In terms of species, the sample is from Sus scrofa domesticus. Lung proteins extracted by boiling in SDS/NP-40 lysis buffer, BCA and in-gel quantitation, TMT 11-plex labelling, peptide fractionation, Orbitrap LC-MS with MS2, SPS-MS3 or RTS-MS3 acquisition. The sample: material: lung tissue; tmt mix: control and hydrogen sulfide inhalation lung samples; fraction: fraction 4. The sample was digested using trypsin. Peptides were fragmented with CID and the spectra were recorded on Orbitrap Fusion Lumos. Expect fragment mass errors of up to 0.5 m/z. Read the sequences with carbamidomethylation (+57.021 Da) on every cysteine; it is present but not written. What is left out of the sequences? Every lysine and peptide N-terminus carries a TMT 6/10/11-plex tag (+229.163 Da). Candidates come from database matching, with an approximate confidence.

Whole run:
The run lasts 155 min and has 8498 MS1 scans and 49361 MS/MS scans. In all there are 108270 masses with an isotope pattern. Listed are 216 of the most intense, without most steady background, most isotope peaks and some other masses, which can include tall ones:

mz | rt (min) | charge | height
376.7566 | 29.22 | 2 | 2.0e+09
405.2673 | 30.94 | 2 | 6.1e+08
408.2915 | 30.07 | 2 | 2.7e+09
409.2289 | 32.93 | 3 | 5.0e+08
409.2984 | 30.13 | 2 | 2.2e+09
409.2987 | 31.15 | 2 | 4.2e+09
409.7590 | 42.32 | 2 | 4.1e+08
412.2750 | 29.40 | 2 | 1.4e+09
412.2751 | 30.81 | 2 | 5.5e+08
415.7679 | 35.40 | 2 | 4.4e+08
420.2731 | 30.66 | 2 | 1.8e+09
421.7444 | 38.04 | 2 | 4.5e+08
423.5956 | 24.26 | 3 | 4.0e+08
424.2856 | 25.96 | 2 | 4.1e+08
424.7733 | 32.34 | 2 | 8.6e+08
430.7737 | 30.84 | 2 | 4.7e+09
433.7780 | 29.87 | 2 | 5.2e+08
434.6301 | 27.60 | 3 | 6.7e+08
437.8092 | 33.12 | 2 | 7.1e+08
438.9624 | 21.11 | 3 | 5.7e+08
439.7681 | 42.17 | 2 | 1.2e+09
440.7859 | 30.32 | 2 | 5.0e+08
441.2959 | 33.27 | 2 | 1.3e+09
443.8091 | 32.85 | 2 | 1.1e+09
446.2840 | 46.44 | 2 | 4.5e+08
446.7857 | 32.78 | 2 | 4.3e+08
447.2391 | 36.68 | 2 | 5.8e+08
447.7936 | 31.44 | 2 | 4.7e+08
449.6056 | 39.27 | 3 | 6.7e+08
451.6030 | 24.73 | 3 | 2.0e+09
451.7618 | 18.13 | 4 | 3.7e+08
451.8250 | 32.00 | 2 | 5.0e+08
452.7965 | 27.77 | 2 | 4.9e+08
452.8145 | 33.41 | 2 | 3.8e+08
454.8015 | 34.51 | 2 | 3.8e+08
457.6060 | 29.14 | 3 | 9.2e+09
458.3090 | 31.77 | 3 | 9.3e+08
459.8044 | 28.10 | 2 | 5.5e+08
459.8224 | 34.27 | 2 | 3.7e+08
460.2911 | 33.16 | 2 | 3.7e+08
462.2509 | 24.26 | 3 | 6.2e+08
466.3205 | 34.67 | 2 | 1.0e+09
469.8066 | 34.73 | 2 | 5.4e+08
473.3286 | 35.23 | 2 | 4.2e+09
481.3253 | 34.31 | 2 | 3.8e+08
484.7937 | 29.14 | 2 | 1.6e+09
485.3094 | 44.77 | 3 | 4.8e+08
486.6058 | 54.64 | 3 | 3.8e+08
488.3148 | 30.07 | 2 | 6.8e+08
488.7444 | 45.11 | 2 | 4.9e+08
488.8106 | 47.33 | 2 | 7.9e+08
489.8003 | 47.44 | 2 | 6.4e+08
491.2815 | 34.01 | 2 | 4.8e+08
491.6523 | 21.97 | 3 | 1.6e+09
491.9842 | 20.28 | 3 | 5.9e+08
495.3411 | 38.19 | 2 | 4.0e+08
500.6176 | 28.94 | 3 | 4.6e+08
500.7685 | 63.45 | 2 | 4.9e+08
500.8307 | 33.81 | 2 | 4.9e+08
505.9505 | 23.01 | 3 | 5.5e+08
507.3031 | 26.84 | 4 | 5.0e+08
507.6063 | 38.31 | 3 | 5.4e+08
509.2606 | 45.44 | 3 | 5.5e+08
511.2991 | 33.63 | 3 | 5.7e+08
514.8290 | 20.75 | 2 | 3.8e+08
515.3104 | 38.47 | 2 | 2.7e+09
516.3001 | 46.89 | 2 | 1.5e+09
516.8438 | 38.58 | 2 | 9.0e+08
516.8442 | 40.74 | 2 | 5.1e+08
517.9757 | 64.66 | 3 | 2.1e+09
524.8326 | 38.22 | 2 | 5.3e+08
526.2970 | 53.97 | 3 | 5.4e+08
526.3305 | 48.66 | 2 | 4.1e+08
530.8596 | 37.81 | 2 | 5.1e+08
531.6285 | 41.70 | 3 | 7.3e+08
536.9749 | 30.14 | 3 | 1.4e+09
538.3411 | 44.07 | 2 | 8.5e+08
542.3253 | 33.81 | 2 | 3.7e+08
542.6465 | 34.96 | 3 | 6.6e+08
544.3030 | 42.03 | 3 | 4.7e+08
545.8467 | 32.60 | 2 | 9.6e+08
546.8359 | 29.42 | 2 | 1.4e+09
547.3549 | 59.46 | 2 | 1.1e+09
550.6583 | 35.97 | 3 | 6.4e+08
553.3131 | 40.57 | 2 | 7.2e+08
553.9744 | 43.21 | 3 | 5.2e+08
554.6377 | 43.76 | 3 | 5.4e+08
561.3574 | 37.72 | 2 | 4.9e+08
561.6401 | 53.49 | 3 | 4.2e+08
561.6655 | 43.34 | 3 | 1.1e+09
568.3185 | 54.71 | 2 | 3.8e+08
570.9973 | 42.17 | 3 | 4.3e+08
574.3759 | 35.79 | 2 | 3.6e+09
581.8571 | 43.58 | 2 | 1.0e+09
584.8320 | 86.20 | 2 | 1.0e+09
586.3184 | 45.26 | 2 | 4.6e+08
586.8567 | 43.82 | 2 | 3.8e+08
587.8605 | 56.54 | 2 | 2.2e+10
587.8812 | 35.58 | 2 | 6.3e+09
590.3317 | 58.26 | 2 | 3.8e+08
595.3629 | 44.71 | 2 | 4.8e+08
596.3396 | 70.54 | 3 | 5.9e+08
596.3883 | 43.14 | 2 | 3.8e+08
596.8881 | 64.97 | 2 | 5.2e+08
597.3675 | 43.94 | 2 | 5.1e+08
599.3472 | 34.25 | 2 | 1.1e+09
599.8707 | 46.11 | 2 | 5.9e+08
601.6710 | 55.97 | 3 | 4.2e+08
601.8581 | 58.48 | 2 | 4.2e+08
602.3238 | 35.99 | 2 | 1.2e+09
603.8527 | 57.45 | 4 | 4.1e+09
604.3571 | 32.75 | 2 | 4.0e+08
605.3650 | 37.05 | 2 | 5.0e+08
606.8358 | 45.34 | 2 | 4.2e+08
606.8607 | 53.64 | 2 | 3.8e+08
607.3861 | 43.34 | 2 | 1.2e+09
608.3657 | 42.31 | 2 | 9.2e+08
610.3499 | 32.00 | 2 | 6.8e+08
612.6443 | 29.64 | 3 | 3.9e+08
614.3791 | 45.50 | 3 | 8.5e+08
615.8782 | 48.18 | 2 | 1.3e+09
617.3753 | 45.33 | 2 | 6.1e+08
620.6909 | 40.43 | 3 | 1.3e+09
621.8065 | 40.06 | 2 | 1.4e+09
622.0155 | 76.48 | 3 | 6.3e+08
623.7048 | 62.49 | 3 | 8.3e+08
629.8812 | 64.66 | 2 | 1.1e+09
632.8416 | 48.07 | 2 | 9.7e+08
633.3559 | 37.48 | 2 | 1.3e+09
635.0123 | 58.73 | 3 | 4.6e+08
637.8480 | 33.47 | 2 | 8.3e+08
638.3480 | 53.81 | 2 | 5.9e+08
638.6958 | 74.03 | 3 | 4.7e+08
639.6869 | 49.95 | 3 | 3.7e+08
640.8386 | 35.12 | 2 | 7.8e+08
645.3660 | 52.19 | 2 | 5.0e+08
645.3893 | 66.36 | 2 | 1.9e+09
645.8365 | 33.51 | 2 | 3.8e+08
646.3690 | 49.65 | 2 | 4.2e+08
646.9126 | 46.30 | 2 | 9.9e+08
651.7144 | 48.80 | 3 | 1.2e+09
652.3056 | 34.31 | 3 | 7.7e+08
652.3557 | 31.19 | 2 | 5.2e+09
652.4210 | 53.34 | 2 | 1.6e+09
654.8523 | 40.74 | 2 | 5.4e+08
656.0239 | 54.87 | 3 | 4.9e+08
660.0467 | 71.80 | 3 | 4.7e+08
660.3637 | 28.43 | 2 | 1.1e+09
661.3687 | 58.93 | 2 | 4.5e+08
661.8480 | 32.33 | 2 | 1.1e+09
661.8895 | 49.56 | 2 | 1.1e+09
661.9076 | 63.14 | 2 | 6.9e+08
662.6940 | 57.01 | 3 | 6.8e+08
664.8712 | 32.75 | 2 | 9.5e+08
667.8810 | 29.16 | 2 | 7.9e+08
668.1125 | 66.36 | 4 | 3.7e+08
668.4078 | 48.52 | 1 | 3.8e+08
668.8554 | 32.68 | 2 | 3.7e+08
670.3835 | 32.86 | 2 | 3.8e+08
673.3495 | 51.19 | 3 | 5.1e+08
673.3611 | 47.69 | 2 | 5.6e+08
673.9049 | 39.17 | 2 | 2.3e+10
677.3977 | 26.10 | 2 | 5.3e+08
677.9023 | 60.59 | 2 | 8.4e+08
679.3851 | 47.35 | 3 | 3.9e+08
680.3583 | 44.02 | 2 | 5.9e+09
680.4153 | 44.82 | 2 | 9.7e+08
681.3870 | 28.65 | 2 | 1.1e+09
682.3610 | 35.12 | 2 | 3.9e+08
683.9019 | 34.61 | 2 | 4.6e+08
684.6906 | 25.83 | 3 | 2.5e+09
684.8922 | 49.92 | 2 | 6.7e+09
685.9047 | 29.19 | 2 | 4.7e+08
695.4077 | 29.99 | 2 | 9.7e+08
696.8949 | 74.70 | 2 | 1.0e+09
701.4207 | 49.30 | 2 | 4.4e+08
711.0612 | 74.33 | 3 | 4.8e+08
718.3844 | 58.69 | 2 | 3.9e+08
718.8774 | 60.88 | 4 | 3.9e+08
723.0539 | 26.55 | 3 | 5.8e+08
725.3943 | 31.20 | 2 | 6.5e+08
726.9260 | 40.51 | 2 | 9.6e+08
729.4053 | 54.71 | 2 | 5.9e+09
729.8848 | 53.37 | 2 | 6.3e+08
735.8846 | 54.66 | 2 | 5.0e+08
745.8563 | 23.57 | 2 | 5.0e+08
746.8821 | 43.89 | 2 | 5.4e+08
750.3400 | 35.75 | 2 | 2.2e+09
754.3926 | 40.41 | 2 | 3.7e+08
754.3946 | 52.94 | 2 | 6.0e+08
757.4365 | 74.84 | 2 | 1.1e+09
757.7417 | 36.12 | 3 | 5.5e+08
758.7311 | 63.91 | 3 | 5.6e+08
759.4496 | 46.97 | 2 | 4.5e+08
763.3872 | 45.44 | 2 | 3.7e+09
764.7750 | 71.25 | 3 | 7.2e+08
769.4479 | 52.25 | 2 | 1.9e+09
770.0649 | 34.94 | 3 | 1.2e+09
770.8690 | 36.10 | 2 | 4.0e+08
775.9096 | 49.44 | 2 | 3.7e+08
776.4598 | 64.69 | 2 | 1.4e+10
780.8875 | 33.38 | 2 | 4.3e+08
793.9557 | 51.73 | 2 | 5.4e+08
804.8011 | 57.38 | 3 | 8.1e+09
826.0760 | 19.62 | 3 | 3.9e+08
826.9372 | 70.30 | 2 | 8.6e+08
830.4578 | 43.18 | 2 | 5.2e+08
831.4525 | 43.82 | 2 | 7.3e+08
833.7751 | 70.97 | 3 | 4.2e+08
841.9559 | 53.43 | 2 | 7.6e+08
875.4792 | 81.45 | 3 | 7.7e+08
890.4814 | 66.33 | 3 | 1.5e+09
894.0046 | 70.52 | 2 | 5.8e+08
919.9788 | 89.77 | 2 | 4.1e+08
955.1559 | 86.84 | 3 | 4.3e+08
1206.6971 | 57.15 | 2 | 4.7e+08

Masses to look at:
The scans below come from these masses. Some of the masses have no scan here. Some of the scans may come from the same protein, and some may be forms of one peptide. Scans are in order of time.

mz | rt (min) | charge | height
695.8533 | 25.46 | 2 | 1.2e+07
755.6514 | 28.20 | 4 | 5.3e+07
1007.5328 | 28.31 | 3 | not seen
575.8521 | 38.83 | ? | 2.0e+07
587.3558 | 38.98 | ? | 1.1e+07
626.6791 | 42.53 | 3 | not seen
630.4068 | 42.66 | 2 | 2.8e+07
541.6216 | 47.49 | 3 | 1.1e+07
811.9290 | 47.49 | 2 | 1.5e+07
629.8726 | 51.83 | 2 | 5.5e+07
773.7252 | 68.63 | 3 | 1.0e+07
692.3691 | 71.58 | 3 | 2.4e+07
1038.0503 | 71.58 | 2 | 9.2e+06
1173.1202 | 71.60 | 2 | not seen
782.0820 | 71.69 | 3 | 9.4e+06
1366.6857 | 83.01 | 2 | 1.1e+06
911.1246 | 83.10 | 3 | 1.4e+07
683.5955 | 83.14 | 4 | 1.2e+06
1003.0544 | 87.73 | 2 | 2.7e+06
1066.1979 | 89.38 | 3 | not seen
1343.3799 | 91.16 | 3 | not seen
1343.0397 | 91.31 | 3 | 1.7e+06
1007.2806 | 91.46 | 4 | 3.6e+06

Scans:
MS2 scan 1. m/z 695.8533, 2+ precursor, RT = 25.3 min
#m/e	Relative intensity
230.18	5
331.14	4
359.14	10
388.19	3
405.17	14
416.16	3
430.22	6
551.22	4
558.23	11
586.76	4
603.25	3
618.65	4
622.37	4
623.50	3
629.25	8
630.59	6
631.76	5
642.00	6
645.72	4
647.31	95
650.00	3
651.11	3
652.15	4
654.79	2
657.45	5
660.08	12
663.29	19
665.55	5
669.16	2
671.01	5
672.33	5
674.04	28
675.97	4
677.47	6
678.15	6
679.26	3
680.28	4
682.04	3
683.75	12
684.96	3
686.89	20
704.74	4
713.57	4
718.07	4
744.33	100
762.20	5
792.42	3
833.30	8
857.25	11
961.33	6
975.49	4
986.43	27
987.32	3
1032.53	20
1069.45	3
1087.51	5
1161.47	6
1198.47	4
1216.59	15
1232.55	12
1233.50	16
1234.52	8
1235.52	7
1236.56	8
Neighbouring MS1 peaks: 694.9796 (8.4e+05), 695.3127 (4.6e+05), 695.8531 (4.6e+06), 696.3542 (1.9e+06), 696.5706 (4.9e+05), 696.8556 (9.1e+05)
Peptide: EAQADIETER (secure)
Source protein: 1-phosphatidylinositol 4,5-bisphosphate phosphodiesterase (A0A480W191)
Annotation:
- a1+, 331.14
- b1+, 359.14
- y3-NH3+, 388.19
- y3+, 405.17
- b2+, 430.22
- b3+, 558.23
- b4+, 629.25
- y5+, 647.31
- precursor-H2O++, 686.89
- b5+, 744.33
- y7+, 833.30
- b6+, 857.25
- y8+, 961.33
- b7+, 986.43
- b7+ 13C, 987.32
- y9+, 1032.53
- b8-H2O+, 1069.45
- b8+, 1087.51
- b9-H2O+, 1198.47
- b9+, 1216.59

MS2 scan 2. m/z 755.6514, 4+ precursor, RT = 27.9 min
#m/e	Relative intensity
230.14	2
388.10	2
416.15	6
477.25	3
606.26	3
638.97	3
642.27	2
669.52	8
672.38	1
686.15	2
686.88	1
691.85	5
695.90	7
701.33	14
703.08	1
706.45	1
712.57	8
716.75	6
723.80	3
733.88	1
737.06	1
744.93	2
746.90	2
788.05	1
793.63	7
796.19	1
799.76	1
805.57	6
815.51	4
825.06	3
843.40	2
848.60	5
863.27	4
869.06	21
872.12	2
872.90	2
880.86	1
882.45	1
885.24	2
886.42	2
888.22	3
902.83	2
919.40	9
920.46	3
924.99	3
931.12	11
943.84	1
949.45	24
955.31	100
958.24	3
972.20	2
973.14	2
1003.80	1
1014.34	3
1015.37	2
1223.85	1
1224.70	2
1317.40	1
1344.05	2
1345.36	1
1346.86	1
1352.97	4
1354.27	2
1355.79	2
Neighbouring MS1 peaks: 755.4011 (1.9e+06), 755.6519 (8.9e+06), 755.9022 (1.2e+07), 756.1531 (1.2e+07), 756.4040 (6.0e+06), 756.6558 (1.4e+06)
Peptide: GEPENEEKEENKPSEETK (secure)
Source protein: Heterochromatin protein 1-binding protein 3 (HP1BP3, A0A8D1JHF8)
Annotation:
- a2+, 388.10
- b2+, 416.15
- y2+, 477.25
- y3+, 606.26
- y7++, 638.97
- b4+, 642.27
- y11+++, 669.52
- y8++, 695.90
- b12+++, 701.33
- y12+++, 712.57
- y14+++, 793.63
- b10++, 815.51
- y10++, 825.06
- y16+++, 869.06
- b6+, 885.24
- y6+, 919.40
- y6+ 13C, 920.46
- b7+, 1014.34
- b7+ 13C, 1015.37

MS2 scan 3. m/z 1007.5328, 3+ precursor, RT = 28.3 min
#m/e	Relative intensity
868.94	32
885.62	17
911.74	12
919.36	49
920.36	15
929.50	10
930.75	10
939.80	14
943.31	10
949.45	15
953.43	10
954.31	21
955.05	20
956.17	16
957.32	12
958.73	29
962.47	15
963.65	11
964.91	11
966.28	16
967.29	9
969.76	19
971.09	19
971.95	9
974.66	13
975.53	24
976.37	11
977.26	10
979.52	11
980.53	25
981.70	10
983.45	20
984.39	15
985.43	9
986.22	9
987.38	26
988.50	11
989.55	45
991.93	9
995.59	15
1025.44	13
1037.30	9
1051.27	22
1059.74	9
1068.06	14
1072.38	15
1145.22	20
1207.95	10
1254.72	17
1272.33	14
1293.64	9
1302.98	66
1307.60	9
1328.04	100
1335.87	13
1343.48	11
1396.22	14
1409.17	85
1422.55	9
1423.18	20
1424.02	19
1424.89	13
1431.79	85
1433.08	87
Peptide: unknown

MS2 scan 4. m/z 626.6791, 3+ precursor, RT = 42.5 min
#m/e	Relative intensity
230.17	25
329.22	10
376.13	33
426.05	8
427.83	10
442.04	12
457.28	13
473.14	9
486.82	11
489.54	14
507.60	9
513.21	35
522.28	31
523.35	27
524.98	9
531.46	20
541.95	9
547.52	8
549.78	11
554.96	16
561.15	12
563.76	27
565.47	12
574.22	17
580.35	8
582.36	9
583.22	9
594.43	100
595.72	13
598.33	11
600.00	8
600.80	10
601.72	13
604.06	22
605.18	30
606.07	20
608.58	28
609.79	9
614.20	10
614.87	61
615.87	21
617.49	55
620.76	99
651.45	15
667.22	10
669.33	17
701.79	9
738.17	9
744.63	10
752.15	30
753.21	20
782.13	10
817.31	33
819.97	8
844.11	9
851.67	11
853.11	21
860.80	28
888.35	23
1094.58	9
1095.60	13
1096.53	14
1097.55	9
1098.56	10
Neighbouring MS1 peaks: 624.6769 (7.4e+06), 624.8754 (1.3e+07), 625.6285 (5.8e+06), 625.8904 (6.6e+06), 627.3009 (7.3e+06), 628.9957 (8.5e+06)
Peptide: EVVMEAHTTQFK (secure)
Source protein: 1-phosphatidylinositol 4,5-bisphosphate phosphodiesterase (A0A480W191)
Annotation:
- y1+, 376.13
- b7++, 513.21
- y7-H2O++, 522.28
- y7++, 531.46
- b8++, 563.76
- y8++, 595.72
- b9++, 614.20
- precursor-H2O+++, 620.76
- y3+, 651.45
- b10-H2O++, 669.33
- y4+ or b11++, 752.15
- b5+, 817.31
- b6+, 888.35

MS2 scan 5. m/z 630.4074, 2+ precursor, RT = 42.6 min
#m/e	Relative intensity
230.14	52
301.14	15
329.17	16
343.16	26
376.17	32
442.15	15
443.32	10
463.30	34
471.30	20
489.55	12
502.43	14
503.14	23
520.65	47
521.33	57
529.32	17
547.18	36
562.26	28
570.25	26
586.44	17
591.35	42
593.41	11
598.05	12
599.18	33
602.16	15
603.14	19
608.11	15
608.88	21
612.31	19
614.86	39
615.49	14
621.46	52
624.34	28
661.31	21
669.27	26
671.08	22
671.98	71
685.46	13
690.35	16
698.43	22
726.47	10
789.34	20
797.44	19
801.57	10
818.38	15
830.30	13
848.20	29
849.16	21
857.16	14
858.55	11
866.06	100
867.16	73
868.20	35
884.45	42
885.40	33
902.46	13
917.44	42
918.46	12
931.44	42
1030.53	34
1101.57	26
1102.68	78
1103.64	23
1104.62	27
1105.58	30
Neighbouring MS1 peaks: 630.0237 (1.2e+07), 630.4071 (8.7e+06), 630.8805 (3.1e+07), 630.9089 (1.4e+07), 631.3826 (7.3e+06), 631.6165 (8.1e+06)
Peptide: LQQVVSK (secure)
Source protein: Spectrin beta chain (SPTB, A0A4X1UEV8)
Annotation:
- b1+, 343.16
- y1+, 376.17
- y2+, 463.30
- b2+, 471.30
- y3+, 562.26
- b3+, 599.18
- precursor-H2O++, 621.46
- y4+, 661.31
- b4+, 698.43
- y5+, 789.34
- b5+, 797.44
- b6+, 884.45
- y6+, 917.44
- y6+ 13C, 918.46

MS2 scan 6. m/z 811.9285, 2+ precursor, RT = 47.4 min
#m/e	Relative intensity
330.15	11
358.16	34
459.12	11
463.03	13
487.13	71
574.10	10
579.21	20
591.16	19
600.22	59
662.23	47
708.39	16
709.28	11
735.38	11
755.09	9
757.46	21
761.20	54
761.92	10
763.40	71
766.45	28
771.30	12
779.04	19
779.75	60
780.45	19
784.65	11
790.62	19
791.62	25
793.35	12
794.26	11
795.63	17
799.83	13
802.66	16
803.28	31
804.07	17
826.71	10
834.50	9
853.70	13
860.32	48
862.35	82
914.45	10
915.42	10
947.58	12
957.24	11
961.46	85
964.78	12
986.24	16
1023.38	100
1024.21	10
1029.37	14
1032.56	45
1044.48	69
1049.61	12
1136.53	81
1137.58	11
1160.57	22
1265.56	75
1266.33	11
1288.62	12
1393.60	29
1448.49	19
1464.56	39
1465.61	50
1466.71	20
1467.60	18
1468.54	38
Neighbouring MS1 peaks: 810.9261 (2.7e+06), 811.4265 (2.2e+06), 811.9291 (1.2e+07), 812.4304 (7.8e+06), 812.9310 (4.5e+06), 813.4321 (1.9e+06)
Peptide: QELYVVAQGACR (secure)
Source protein: Agrin (A0A8D0T2Q1)
Annotation:
- a1+, 330.15
- b1+, 358.16
- a2+, 459.12
- y4+, 463.03
- b2+, 487.13
- y5-NH3+, 574.10
- y5+, 591.16
- b3+, 600.22
- y6+, 662.23
- a4+, 735.38
- y7+, 761.20
- b4+, 763.40
- precursor-H2O++, 803.28
- a5+, 834.50
- y8+, 860.32
- b5+, 862.35
- b6+, 961.46
- y9+, 1023.38
- y9+ 13C, 1024.21
- b7+, 1032.56
- y10+, 1136.53
- y10+ 13C, 1137.58
- b8+, 1160.57
- y11+, 1265.56
- b10+, 1288.62

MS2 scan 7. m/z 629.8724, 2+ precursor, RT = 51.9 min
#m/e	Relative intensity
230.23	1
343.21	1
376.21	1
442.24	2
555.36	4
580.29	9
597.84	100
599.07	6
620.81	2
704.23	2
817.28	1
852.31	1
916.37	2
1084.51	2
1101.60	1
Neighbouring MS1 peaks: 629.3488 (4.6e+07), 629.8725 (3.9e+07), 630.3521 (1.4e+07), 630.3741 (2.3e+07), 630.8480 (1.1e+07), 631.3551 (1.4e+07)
Peptide: LVLPGM(+15.99)VER (favoured); IVLPGM(+15.99)VER (outside chance)
I/L variants: identical fragment masses.
Source protein: Very-long-chain 3-oxoacyl-CoA reductase (HSD17B12, A0A4X1SHZ3)
Annotation (top candidate):
- b1+, 343.21
- b2+, 442.24
- b3+, 555.36
- precursor-H2O++, 620.81
- y8+, 916.37
- b8+, 1084.51

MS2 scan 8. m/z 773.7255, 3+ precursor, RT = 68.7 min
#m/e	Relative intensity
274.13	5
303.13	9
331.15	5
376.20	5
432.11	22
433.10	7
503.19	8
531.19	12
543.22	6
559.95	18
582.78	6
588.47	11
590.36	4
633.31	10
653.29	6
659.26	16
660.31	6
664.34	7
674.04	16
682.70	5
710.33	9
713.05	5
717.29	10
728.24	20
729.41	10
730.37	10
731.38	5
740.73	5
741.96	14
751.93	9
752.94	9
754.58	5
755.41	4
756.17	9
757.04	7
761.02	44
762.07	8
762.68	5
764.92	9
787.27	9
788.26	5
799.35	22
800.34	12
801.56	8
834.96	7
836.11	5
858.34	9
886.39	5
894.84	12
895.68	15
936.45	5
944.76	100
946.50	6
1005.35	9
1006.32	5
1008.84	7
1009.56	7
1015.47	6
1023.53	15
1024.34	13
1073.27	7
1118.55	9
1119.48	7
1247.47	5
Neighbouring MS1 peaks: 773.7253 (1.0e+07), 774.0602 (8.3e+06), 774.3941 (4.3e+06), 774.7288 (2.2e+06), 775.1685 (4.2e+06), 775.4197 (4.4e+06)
Peptide: TPETAEFLGEDLQQVEQR (probable)
Source protein: SH3 domain-binding protein 1 (A0A8D1UEL5)
Annotation:
- y2+, 303.13
- b1+, 331.15
- y3+, 432.11
- y3+ 13C, 433.10
- b7++, 503.19
- y4+, 531.19
- b8++, 559.95
- b9++, 588.47
- y5+, 659.26
- y5+ 13C, 660.31
- b11++, 710.33
- y6+, 787.27
- y6+ 13C, 788.26
- b6+, 858.34
- b14++, 894.84
- b15++, 944.76
- y16++, 946.50
- b7+, 1005.35
- b7+ 13C, 1006.32
- b16++, 1008.84
- y8+, 1015.47
- b8+, 1118.55
- b8+ 13C, 1119.48

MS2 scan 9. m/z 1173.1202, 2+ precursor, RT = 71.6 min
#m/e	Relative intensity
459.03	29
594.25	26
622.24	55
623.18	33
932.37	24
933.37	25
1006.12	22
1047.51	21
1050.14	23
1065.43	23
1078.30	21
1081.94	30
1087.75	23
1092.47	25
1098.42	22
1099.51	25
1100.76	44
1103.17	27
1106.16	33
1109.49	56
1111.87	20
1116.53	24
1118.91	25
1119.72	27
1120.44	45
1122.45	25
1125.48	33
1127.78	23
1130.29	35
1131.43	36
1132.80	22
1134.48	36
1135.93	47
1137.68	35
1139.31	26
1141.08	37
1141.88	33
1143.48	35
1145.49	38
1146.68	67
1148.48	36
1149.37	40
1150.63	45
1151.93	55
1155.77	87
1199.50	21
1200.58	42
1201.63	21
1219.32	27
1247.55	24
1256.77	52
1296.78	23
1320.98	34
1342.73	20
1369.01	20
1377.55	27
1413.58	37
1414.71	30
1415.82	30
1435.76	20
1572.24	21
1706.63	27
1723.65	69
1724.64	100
Peptide: TAGYPNVN(+0.98)VTNFTSSWK (outside chance); TAGYPNVNVTNFTSSWK selected as M+1 (outside chance)
The 1 Da shift has two readings: isotope or deamidation.
Source protein: Spectrin beta chain (SPTB, A0A4X1UEV8), if the peptide is right
Annotation (top candidate):
- b3+, 459.03
- a4+, 594.25
- b4+, 622.24
- b7+, 932.37
- b8+, 1047.51
- y7+, 1098.42
- b9+, 1146.68
- y8+, 1199.50
- b10+, 1247.55
- y10+, 1413.58
- y10+ 13C, 1414.71
- y13+, 1723.65

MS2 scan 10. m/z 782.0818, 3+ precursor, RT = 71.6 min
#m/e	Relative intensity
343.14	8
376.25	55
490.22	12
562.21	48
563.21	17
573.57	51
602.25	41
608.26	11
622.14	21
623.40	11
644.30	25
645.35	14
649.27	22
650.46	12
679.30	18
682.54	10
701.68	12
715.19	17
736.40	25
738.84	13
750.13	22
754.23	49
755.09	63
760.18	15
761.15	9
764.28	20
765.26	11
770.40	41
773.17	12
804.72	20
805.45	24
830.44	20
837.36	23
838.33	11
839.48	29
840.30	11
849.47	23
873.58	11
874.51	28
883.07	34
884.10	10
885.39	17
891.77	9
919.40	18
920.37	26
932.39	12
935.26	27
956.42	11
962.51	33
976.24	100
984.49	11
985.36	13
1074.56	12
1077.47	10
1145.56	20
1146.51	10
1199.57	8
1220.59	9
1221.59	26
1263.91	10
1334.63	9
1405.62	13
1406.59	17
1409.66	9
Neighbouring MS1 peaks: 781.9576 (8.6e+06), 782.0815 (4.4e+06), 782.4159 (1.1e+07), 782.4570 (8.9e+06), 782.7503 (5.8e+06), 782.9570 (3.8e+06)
Peptide: TAGYPNVNVTNFTSSWK (secure)
Source protein: Spectrin beta chain (SPTB, A0A4X1UEV8)
Annotation:
- y1+, 376.25
- y2+, 562.21
- y2+ 13C, 563.21
- b9++, 573.57
- b4+, 622.14
- y3+, 649.27
- y3+ 13C, 650.46
- y4+, 736.40
- b12++, 754.23
- y5+, 837.36
- y5+ 13C, 838.33
- b14-H2O++, 839.48
- b15-H2O++, 883.07
- b15++, 891.77
- b7+, 932.39
- b16-H2O++, 976.24
- y6+, 984.49
- b16++, 985.36
- b9+, 1145.56
- b9+ 13C, 1146.51
- y8+, 1199.57

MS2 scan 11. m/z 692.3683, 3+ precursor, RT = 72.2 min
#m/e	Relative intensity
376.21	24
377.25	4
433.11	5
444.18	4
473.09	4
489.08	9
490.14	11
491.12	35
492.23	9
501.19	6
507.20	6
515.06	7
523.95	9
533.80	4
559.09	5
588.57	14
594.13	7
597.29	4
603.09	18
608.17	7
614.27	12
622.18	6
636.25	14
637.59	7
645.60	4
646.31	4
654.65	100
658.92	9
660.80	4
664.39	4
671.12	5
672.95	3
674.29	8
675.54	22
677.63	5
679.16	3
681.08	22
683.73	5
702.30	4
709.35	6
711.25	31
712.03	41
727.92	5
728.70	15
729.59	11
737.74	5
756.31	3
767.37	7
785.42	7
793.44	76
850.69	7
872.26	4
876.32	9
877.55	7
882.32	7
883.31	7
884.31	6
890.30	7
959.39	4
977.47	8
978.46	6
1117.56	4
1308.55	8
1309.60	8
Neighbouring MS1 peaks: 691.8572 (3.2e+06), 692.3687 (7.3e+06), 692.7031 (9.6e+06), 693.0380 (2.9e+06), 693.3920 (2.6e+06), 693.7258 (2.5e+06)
Peptide: TIAVDFTSEDIYDK (secure)
Source protein: Very-long-chain 3-oxoacyl-CoA reductase (HSD17B12, A0A4X1SHZ3)
Annotation:
- y1+, 376.21
- y1+ 13C, 377.25
- b2+, 444.18
- b7++, 489.08
- y2+, 491.12
- y2+ 13C, 492.23
- b8-H2O++, 523.95
- b9-H2O++, 588.57
- b4+, 614.27
- y3-H2O+, 636.25
- b10++, 654.65
- b11++, 711.25
- y4+, 767.37
- b6+, 876.32
- y5+, 882.32
- b7+, 977.47
- b7+ 13C, 978.46
- b10+, 1308.55
- b10+ 13C, 1309.60

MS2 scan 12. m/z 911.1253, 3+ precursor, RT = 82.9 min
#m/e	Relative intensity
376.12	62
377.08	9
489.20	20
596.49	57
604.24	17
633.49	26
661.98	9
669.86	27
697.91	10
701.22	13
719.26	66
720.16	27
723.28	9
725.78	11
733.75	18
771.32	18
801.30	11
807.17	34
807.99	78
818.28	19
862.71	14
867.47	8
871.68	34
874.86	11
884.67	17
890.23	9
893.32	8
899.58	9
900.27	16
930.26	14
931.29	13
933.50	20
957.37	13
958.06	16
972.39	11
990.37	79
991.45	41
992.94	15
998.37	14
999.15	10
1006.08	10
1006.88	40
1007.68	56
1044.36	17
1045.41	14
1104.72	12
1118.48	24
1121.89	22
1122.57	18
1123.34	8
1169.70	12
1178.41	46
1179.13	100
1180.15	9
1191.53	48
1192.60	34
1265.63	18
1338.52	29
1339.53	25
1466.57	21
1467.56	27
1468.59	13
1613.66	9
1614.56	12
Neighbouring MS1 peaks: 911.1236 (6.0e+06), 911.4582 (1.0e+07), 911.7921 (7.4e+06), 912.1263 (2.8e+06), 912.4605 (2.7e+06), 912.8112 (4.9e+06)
Peptide: NLQDTENFFQFQGDVDDLK (secure)
Source protein: Spectrin beta chain (SPTB, A0A4X1UEV8)
Annotation:
- y1+, 376.12
- y1+ 13C, 377.08
- y2+, 489.20
- y3+, 604.24
- y9++, 633.49
- b9++, 669.86
- y4+, 719.26
- y4+ 13C, 720.16
- b10++, 733.75
- y11++, 771.32
- b5+, 801.30
- b11++, 807.17
- y5+, 818.28
- b12++, 871.68
- b13++, 900.27
- b6+, 930.26
- y6+, 933.50
- y7-H2O+, 972.39
- y7+, 990.37
- y7+ 13C, 991.45
- b15++, 1006.88
- b7+, 1044.36
- b7+ 13C, 1045.41
- y8+, 1118.48
- b17++, 1121.89
- b18++, 1178.41
- b8+, 1191.53
- b8+ 13C, 1192.60
- y9+, 1265.63
- b9+, 1338.52
- b9+ 13C, 1339.53
- b10+, 1466.57
- b11+, 1613.66

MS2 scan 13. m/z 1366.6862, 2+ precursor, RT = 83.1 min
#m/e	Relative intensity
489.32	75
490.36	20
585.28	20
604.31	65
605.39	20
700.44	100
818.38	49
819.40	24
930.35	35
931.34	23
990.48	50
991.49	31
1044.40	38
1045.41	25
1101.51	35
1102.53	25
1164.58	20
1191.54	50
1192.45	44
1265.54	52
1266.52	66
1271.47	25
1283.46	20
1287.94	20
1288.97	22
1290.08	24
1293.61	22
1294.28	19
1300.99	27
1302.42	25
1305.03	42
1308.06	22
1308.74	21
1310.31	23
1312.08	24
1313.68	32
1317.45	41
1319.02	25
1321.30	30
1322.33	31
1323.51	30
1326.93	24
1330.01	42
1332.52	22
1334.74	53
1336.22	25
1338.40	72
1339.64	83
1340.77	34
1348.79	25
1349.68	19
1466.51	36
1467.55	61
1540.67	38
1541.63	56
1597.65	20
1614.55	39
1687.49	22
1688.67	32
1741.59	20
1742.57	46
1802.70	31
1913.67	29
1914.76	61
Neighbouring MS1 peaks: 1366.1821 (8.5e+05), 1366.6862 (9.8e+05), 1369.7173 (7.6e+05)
Peptide: NLQDTENFFQFQGDVDDLK selected as M+1 (probable)
Source protein: Spectrin beta chain (SPTB, A0A4X1UEV8)
Annotation:
- y2+, 489.32
- y2+ 13C, 490.36
- b3+, 585.28
- y3+, 604.31
- y3+ 13C, 605.39
- b4+, 700.44
- y5+, 818.38
- y5+ 13C, 819.40
- b6+, 930.35
- b6+ 13C, 931.34
- y7+, 990.48
- y7+ 13C, 991.49
- b7+, 1044.40
- b7+ 13C, 1045.41
- y8-NH3+, 1101.51
- y8-NH3+ 13C, 1102.53
- b8+, 1191.54
- b8+ 13C, 1192.45
- y9+, 1265.54
- b10+, 1466.51
- y11+, 1540.67
- b12+, 1741.59
- b14+, 1913.67

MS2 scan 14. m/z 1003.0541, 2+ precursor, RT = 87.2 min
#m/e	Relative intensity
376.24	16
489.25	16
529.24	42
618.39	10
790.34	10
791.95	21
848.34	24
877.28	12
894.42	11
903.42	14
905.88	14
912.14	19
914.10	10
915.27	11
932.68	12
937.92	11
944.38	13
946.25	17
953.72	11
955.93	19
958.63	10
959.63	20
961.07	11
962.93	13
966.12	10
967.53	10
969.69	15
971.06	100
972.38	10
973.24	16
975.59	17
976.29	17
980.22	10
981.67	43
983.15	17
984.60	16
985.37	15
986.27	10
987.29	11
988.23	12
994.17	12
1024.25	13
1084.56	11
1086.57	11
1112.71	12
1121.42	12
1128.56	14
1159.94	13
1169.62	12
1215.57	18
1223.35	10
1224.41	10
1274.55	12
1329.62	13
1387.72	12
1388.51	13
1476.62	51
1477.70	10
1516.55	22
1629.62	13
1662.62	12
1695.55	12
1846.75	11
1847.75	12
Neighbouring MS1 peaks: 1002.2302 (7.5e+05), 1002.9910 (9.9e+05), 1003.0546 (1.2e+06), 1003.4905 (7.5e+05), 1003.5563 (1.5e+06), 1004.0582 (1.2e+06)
Peptide: LADFNSFSYLELK (secure)
Source protein: Agrin (A0A8D0T2Q1)
Annotation:
- y1+, 376.24
- y2+, 489.25
- b3+, 529.24
- y3+, 618.39
- b5+, 790.34
- b6+, 877.28
- y5+, 894.42
- y6+, 981.67
- precursor-H2O++, 994.17
- y7+, 1128.56
- y8+, 1215.57
- b9+, 1274.55
- y9+, 1329.62
- b10+, 1387.72
- y10+, 1476.62
- y10+ 13C, 1477.70
- b11+, 1516.55
- b12+, 1629.62

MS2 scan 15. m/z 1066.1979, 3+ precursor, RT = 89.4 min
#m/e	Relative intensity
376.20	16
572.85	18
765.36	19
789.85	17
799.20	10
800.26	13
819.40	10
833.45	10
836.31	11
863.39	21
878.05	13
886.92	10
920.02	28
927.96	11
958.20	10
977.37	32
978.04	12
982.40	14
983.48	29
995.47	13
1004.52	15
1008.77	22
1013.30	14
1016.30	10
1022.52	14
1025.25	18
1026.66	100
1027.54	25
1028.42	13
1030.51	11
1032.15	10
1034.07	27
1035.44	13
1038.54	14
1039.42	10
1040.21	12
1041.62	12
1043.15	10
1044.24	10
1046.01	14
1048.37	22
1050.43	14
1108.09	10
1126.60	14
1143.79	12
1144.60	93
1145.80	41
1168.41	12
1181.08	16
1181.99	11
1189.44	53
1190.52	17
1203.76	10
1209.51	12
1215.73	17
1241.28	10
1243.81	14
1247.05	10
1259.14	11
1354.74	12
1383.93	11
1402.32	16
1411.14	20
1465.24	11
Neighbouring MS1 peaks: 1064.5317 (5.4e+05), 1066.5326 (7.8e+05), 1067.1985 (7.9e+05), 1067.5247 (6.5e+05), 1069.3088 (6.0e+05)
Peptide: NVGM(+15.99)SYEYPEYFLDVPDLDNTIK (probable)
Source protein: Very-long-chain 3-oxoacyl-CoA reductase (HSD17B12, A0A4X1SHZ3)
Annotation:
- y1+, 376.20
- y8++, 572.85
- b11++, 789.85
- y5+, 819.40
- b12++, 863.39
- b13++, 920.02
- b14++, 977.37
- y15++, 1004.52
- b7+ or b15++, 1026.66
- y7-NH3+, 1030.51
- y8-H2O+, 1126.60
- y8+, 1144.60
- b8+ or b18++, 1189.44
- y9+, 1243.81
- b19++, 1247.05
- b21++, 1354.74
- b22-H2O++, 1402.32
- b22++, 1411.14

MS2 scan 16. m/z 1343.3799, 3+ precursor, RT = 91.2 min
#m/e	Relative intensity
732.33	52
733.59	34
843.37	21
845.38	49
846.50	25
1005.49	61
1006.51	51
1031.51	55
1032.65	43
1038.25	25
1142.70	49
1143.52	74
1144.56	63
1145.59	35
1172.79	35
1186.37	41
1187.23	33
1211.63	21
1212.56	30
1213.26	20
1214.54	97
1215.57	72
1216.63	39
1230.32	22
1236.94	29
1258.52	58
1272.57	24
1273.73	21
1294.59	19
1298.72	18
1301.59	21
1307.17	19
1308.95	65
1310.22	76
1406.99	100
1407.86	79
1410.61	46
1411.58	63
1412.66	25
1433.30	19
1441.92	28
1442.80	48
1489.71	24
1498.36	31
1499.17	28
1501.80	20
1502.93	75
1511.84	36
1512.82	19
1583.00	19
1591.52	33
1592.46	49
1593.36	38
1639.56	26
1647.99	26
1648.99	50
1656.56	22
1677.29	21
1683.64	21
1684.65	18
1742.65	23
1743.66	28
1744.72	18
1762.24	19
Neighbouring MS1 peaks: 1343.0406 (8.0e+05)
Peptide: EGSLQVGNEAPVTGSSPLGATQLDTDGALWLGGLEK selected as M+2 (probable)
Source protein: Agrin (A0A8D0T2Q1)
Annotation:
- y5+, 732.33
- b6+, 843.37
- y6+, 845.38
- y6+ 13C, 846.50
- b19++, 1005.49
- y7+, 1031.51
- y7+ 13C, 1032.65
- y20++, 1142.70
- b9+, 1143.52
- y8+, 1144.56
- y8+ 13C, 1145.59
- y21++, 1186.37
- b23++, 1212.56
- b10+, 1214.54
- y23++, 1258.52
- y10+, 1272.57
- y10+ 13C, 1273.73
- b11-NH3+, 1294.59
- y24++, 1308.95
- y26++, 1406.99
- b12+, 1410.61
- b28++ or y27++, 1441.92
- b29++, 1498.36
- b30++, 1591.52
- y30++, 1592.46
- b31++, 1647.99
- b16+, 1742.65
- b16+ 13C, 1743.66
- y33++, 1762.24

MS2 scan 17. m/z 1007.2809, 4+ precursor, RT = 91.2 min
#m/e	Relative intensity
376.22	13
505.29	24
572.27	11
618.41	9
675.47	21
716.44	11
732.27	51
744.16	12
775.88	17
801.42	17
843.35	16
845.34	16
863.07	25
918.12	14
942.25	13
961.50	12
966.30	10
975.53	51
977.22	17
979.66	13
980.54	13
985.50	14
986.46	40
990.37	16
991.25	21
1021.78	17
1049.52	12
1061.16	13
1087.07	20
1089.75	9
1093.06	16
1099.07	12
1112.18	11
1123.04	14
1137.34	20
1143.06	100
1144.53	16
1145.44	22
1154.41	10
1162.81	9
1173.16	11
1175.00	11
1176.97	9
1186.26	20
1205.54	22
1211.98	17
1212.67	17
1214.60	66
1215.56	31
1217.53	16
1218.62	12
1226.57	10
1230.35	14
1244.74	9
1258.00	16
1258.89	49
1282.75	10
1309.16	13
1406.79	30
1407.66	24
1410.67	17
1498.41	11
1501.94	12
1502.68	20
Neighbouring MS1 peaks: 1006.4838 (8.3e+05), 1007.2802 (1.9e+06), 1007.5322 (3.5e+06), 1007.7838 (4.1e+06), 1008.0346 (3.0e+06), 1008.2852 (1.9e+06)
Peptide: EGSLQVGNEAPVTGSSPLGATQLDTDGALWLGGLEK (probable)
Source protein: Agrin (A0A8D0T2Q1)
Annotation:
- y1+, 376.22
- y2+, 505.29
- y3+, 618.41
- y4+, 675.47
- y5+, 732.27
- b6+, 843.35
- y6+, 845.34
- b18++, 977.22
- a8+, 986.46
- y20++, 1143.06
- y8+, 1144.53
- y21++, 1186.26
- b23++, 1211.98
- b10+, 1214.60
- y23++, 1258.00
- y24++, 1309.16
- y26++, 1406.79
- b12+, 1410.67

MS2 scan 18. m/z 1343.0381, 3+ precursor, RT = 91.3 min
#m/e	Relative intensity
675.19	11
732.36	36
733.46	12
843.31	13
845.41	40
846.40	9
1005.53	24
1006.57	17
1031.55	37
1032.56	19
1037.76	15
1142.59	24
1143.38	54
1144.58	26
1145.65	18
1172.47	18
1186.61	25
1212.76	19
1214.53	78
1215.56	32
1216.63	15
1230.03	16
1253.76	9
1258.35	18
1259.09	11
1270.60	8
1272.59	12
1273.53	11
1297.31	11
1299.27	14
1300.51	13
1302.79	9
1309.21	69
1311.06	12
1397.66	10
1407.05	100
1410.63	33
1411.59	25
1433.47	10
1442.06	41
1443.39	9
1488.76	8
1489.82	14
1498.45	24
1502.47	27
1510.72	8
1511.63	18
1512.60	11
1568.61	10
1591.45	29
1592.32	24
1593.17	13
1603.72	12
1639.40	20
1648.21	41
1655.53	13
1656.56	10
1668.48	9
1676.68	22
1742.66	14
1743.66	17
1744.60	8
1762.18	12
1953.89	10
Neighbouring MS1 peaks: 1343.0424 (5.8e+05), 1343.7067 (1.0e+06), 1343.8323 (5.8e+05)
Peptide: EGSLQVGNEAPVTGSSPLGATQLDTDGALWLGGLEK selected as M+1 (uncertain); EGSLQVGNEAPVTGSSPLGATQ(+0.98)LDTDGALWLGGLEK (uncertain)
The 1 Da shift has two readings: isotope or deamidation.
Source protein: Agrin (A0A8D0T2Q1), if the peptide is right
Annotation (top candidate):
- y4+, 675.19
- y5+, 732.36
- y5+ 13C, 733.46
- b6+, 843.31
- y6+, 845.41
- y6+ 13C, 846.40
- b19++, 1005.53
- y7+, 1031.55
- y7+ 13C, 1032.56
- y18++, 1037.76
- y20++, 1142.59
- b9+, 1143.38
- y8+, 1144.58
- y8+ 13C, 1145.65
- y21++ or a10+, 1186.61
- b10+, 1214.53
- y22++, 1230.03
- y23++, 1258.35
- y10+, 1272.59
- y10+ 13C, 1273.53
- b25-H2O++, 1311.06
- y26++, 1407.05
- b12+, 1410.63
- b12+ 13C, 1411.59
- y27++ or b28++, 1442.06
- y12+, 1488.76
- b13+, 1511.63
- b13+ 13C, 1512.60
- b14+, 1568.61
- b30++, 1591.45
- y13+, 1603.72
- b31++, 1648.21
- b16+, 1742.66
- b16+ 13C, 1743.66
- y33++, 1762.18

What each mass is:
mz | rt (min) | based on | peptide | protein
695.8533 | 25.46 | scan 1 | EAQADIETER | 1-phosphatidylinositol 4,5-bisphosphate phosphodiesterase (A0A480W191)
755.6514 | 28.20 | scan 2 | GEPENEEKEENKPSEETK | HP1BP3
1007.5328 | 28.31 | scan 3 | unlabelled | -
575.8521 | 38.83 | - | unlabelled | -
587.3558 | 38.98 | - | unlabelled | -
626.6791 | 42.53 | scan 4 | EVVMEAHTTQFK | 1-phosphatidylinositol 4,5-bisphosphate phosphodiesterase (A0A480W191)
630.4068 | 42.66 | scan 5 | LQQVVSK | SPTB
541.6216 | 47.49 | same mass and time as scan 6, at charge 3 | QELYVVAQGACR | Agrin (A0A8D0T2Q1)
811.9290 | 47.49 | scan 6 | QELYVVAQGACR | Agrin (A0A8D0T2Q1)
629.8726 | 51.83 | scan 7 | LVLPGM(+15.99)VER (I or L uncertain) | HSD17B12
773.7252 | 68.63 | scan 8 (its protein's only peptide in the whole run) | TPETAEFLGEDLQQVEQR | SH3 domain-binding protein 1 (A0A8D1UEL5) (rests on one peptide)
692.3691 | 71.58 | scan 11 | TIAVDFTSEDIYDK | HSD17B12
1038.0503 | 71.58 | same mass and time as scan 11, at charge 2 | TIAVDFTSEDIYDK | HSD17B12
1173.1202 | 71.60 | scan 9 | TAGYPNVN(+0.98)VTNFTSSWK (only a guess) | SPTB, if the peptide is right
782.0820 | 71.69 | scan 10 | TAGYPNVNVTNFTSSWK | SPTB
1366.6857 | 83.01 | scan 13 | NLQDTENFFQFQGDVDDLK selected as M+1 | SPTB
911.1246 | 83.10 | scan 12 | NLQDTENFFQFQGDVDDLK | SPTB
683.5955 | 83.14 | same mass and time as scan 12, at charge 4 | NLQDTENFFQFQGDVDDLK | SPTB
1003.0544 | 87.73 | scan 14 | LADFNSFSYLELK | Agrin (A0A8D0T2Q1)
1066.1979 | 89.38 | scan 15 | NVGM(+15.99)SYEYPEYFLDVPDLDNTIK | HSD17B12
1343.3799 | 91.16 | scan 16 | EGSLQVGNEAPVTGSSPLGATQLDTDGALWLGGLEK selected as M+2 | Agrin (A0A8D0T2Q1)
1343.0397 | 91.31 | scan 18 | EGSLQVGNEAPVTGSSPLGATQLDTDGALWLGGLEK selected as M+1 (only a guess) | Agrin (A0A8D0T2Q1), if the peptide is right
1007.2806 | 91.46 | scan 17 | EGSLQVGNEAPVTGSSPLGATQLDTDGALWLGGLEK | Agrin (A0A8D0T2Q1)

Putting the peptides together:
- Scans 1 and 4: 2 peptides of 1-phosphatidylinositol 4,5-bisphosphate phosphodiesterase (A0A480W191). These scans cover residues 1040-1049 and 1063-1074 of its 1227 residues.
- Scans 5, 10, 12 and 13: 3 peptides of Spectrin beta chain (SPTB, A0A4X1UEV8). These scans cover residues 281-297, 842-860 and 2088-2094 of its 2434 residues. Scan 9 may belong here too.
- Scans 6, 14, 16 and 17: 3 peptides of Agrin (A0A8D0T2Q1). These scans cover residues 745-756, 1701-1713 and 2027-2062 of its 2109 residues. Scan 18 may belong here too.
- Scans 7, 11 and 15: 3 peptides of Very-long-chain 3-oxoacyl-CoA reductase (HSD17B12, A0A4X1SHZ3). These scans cover residues 104-117, 133-155 and 171-179 of its 312 residues.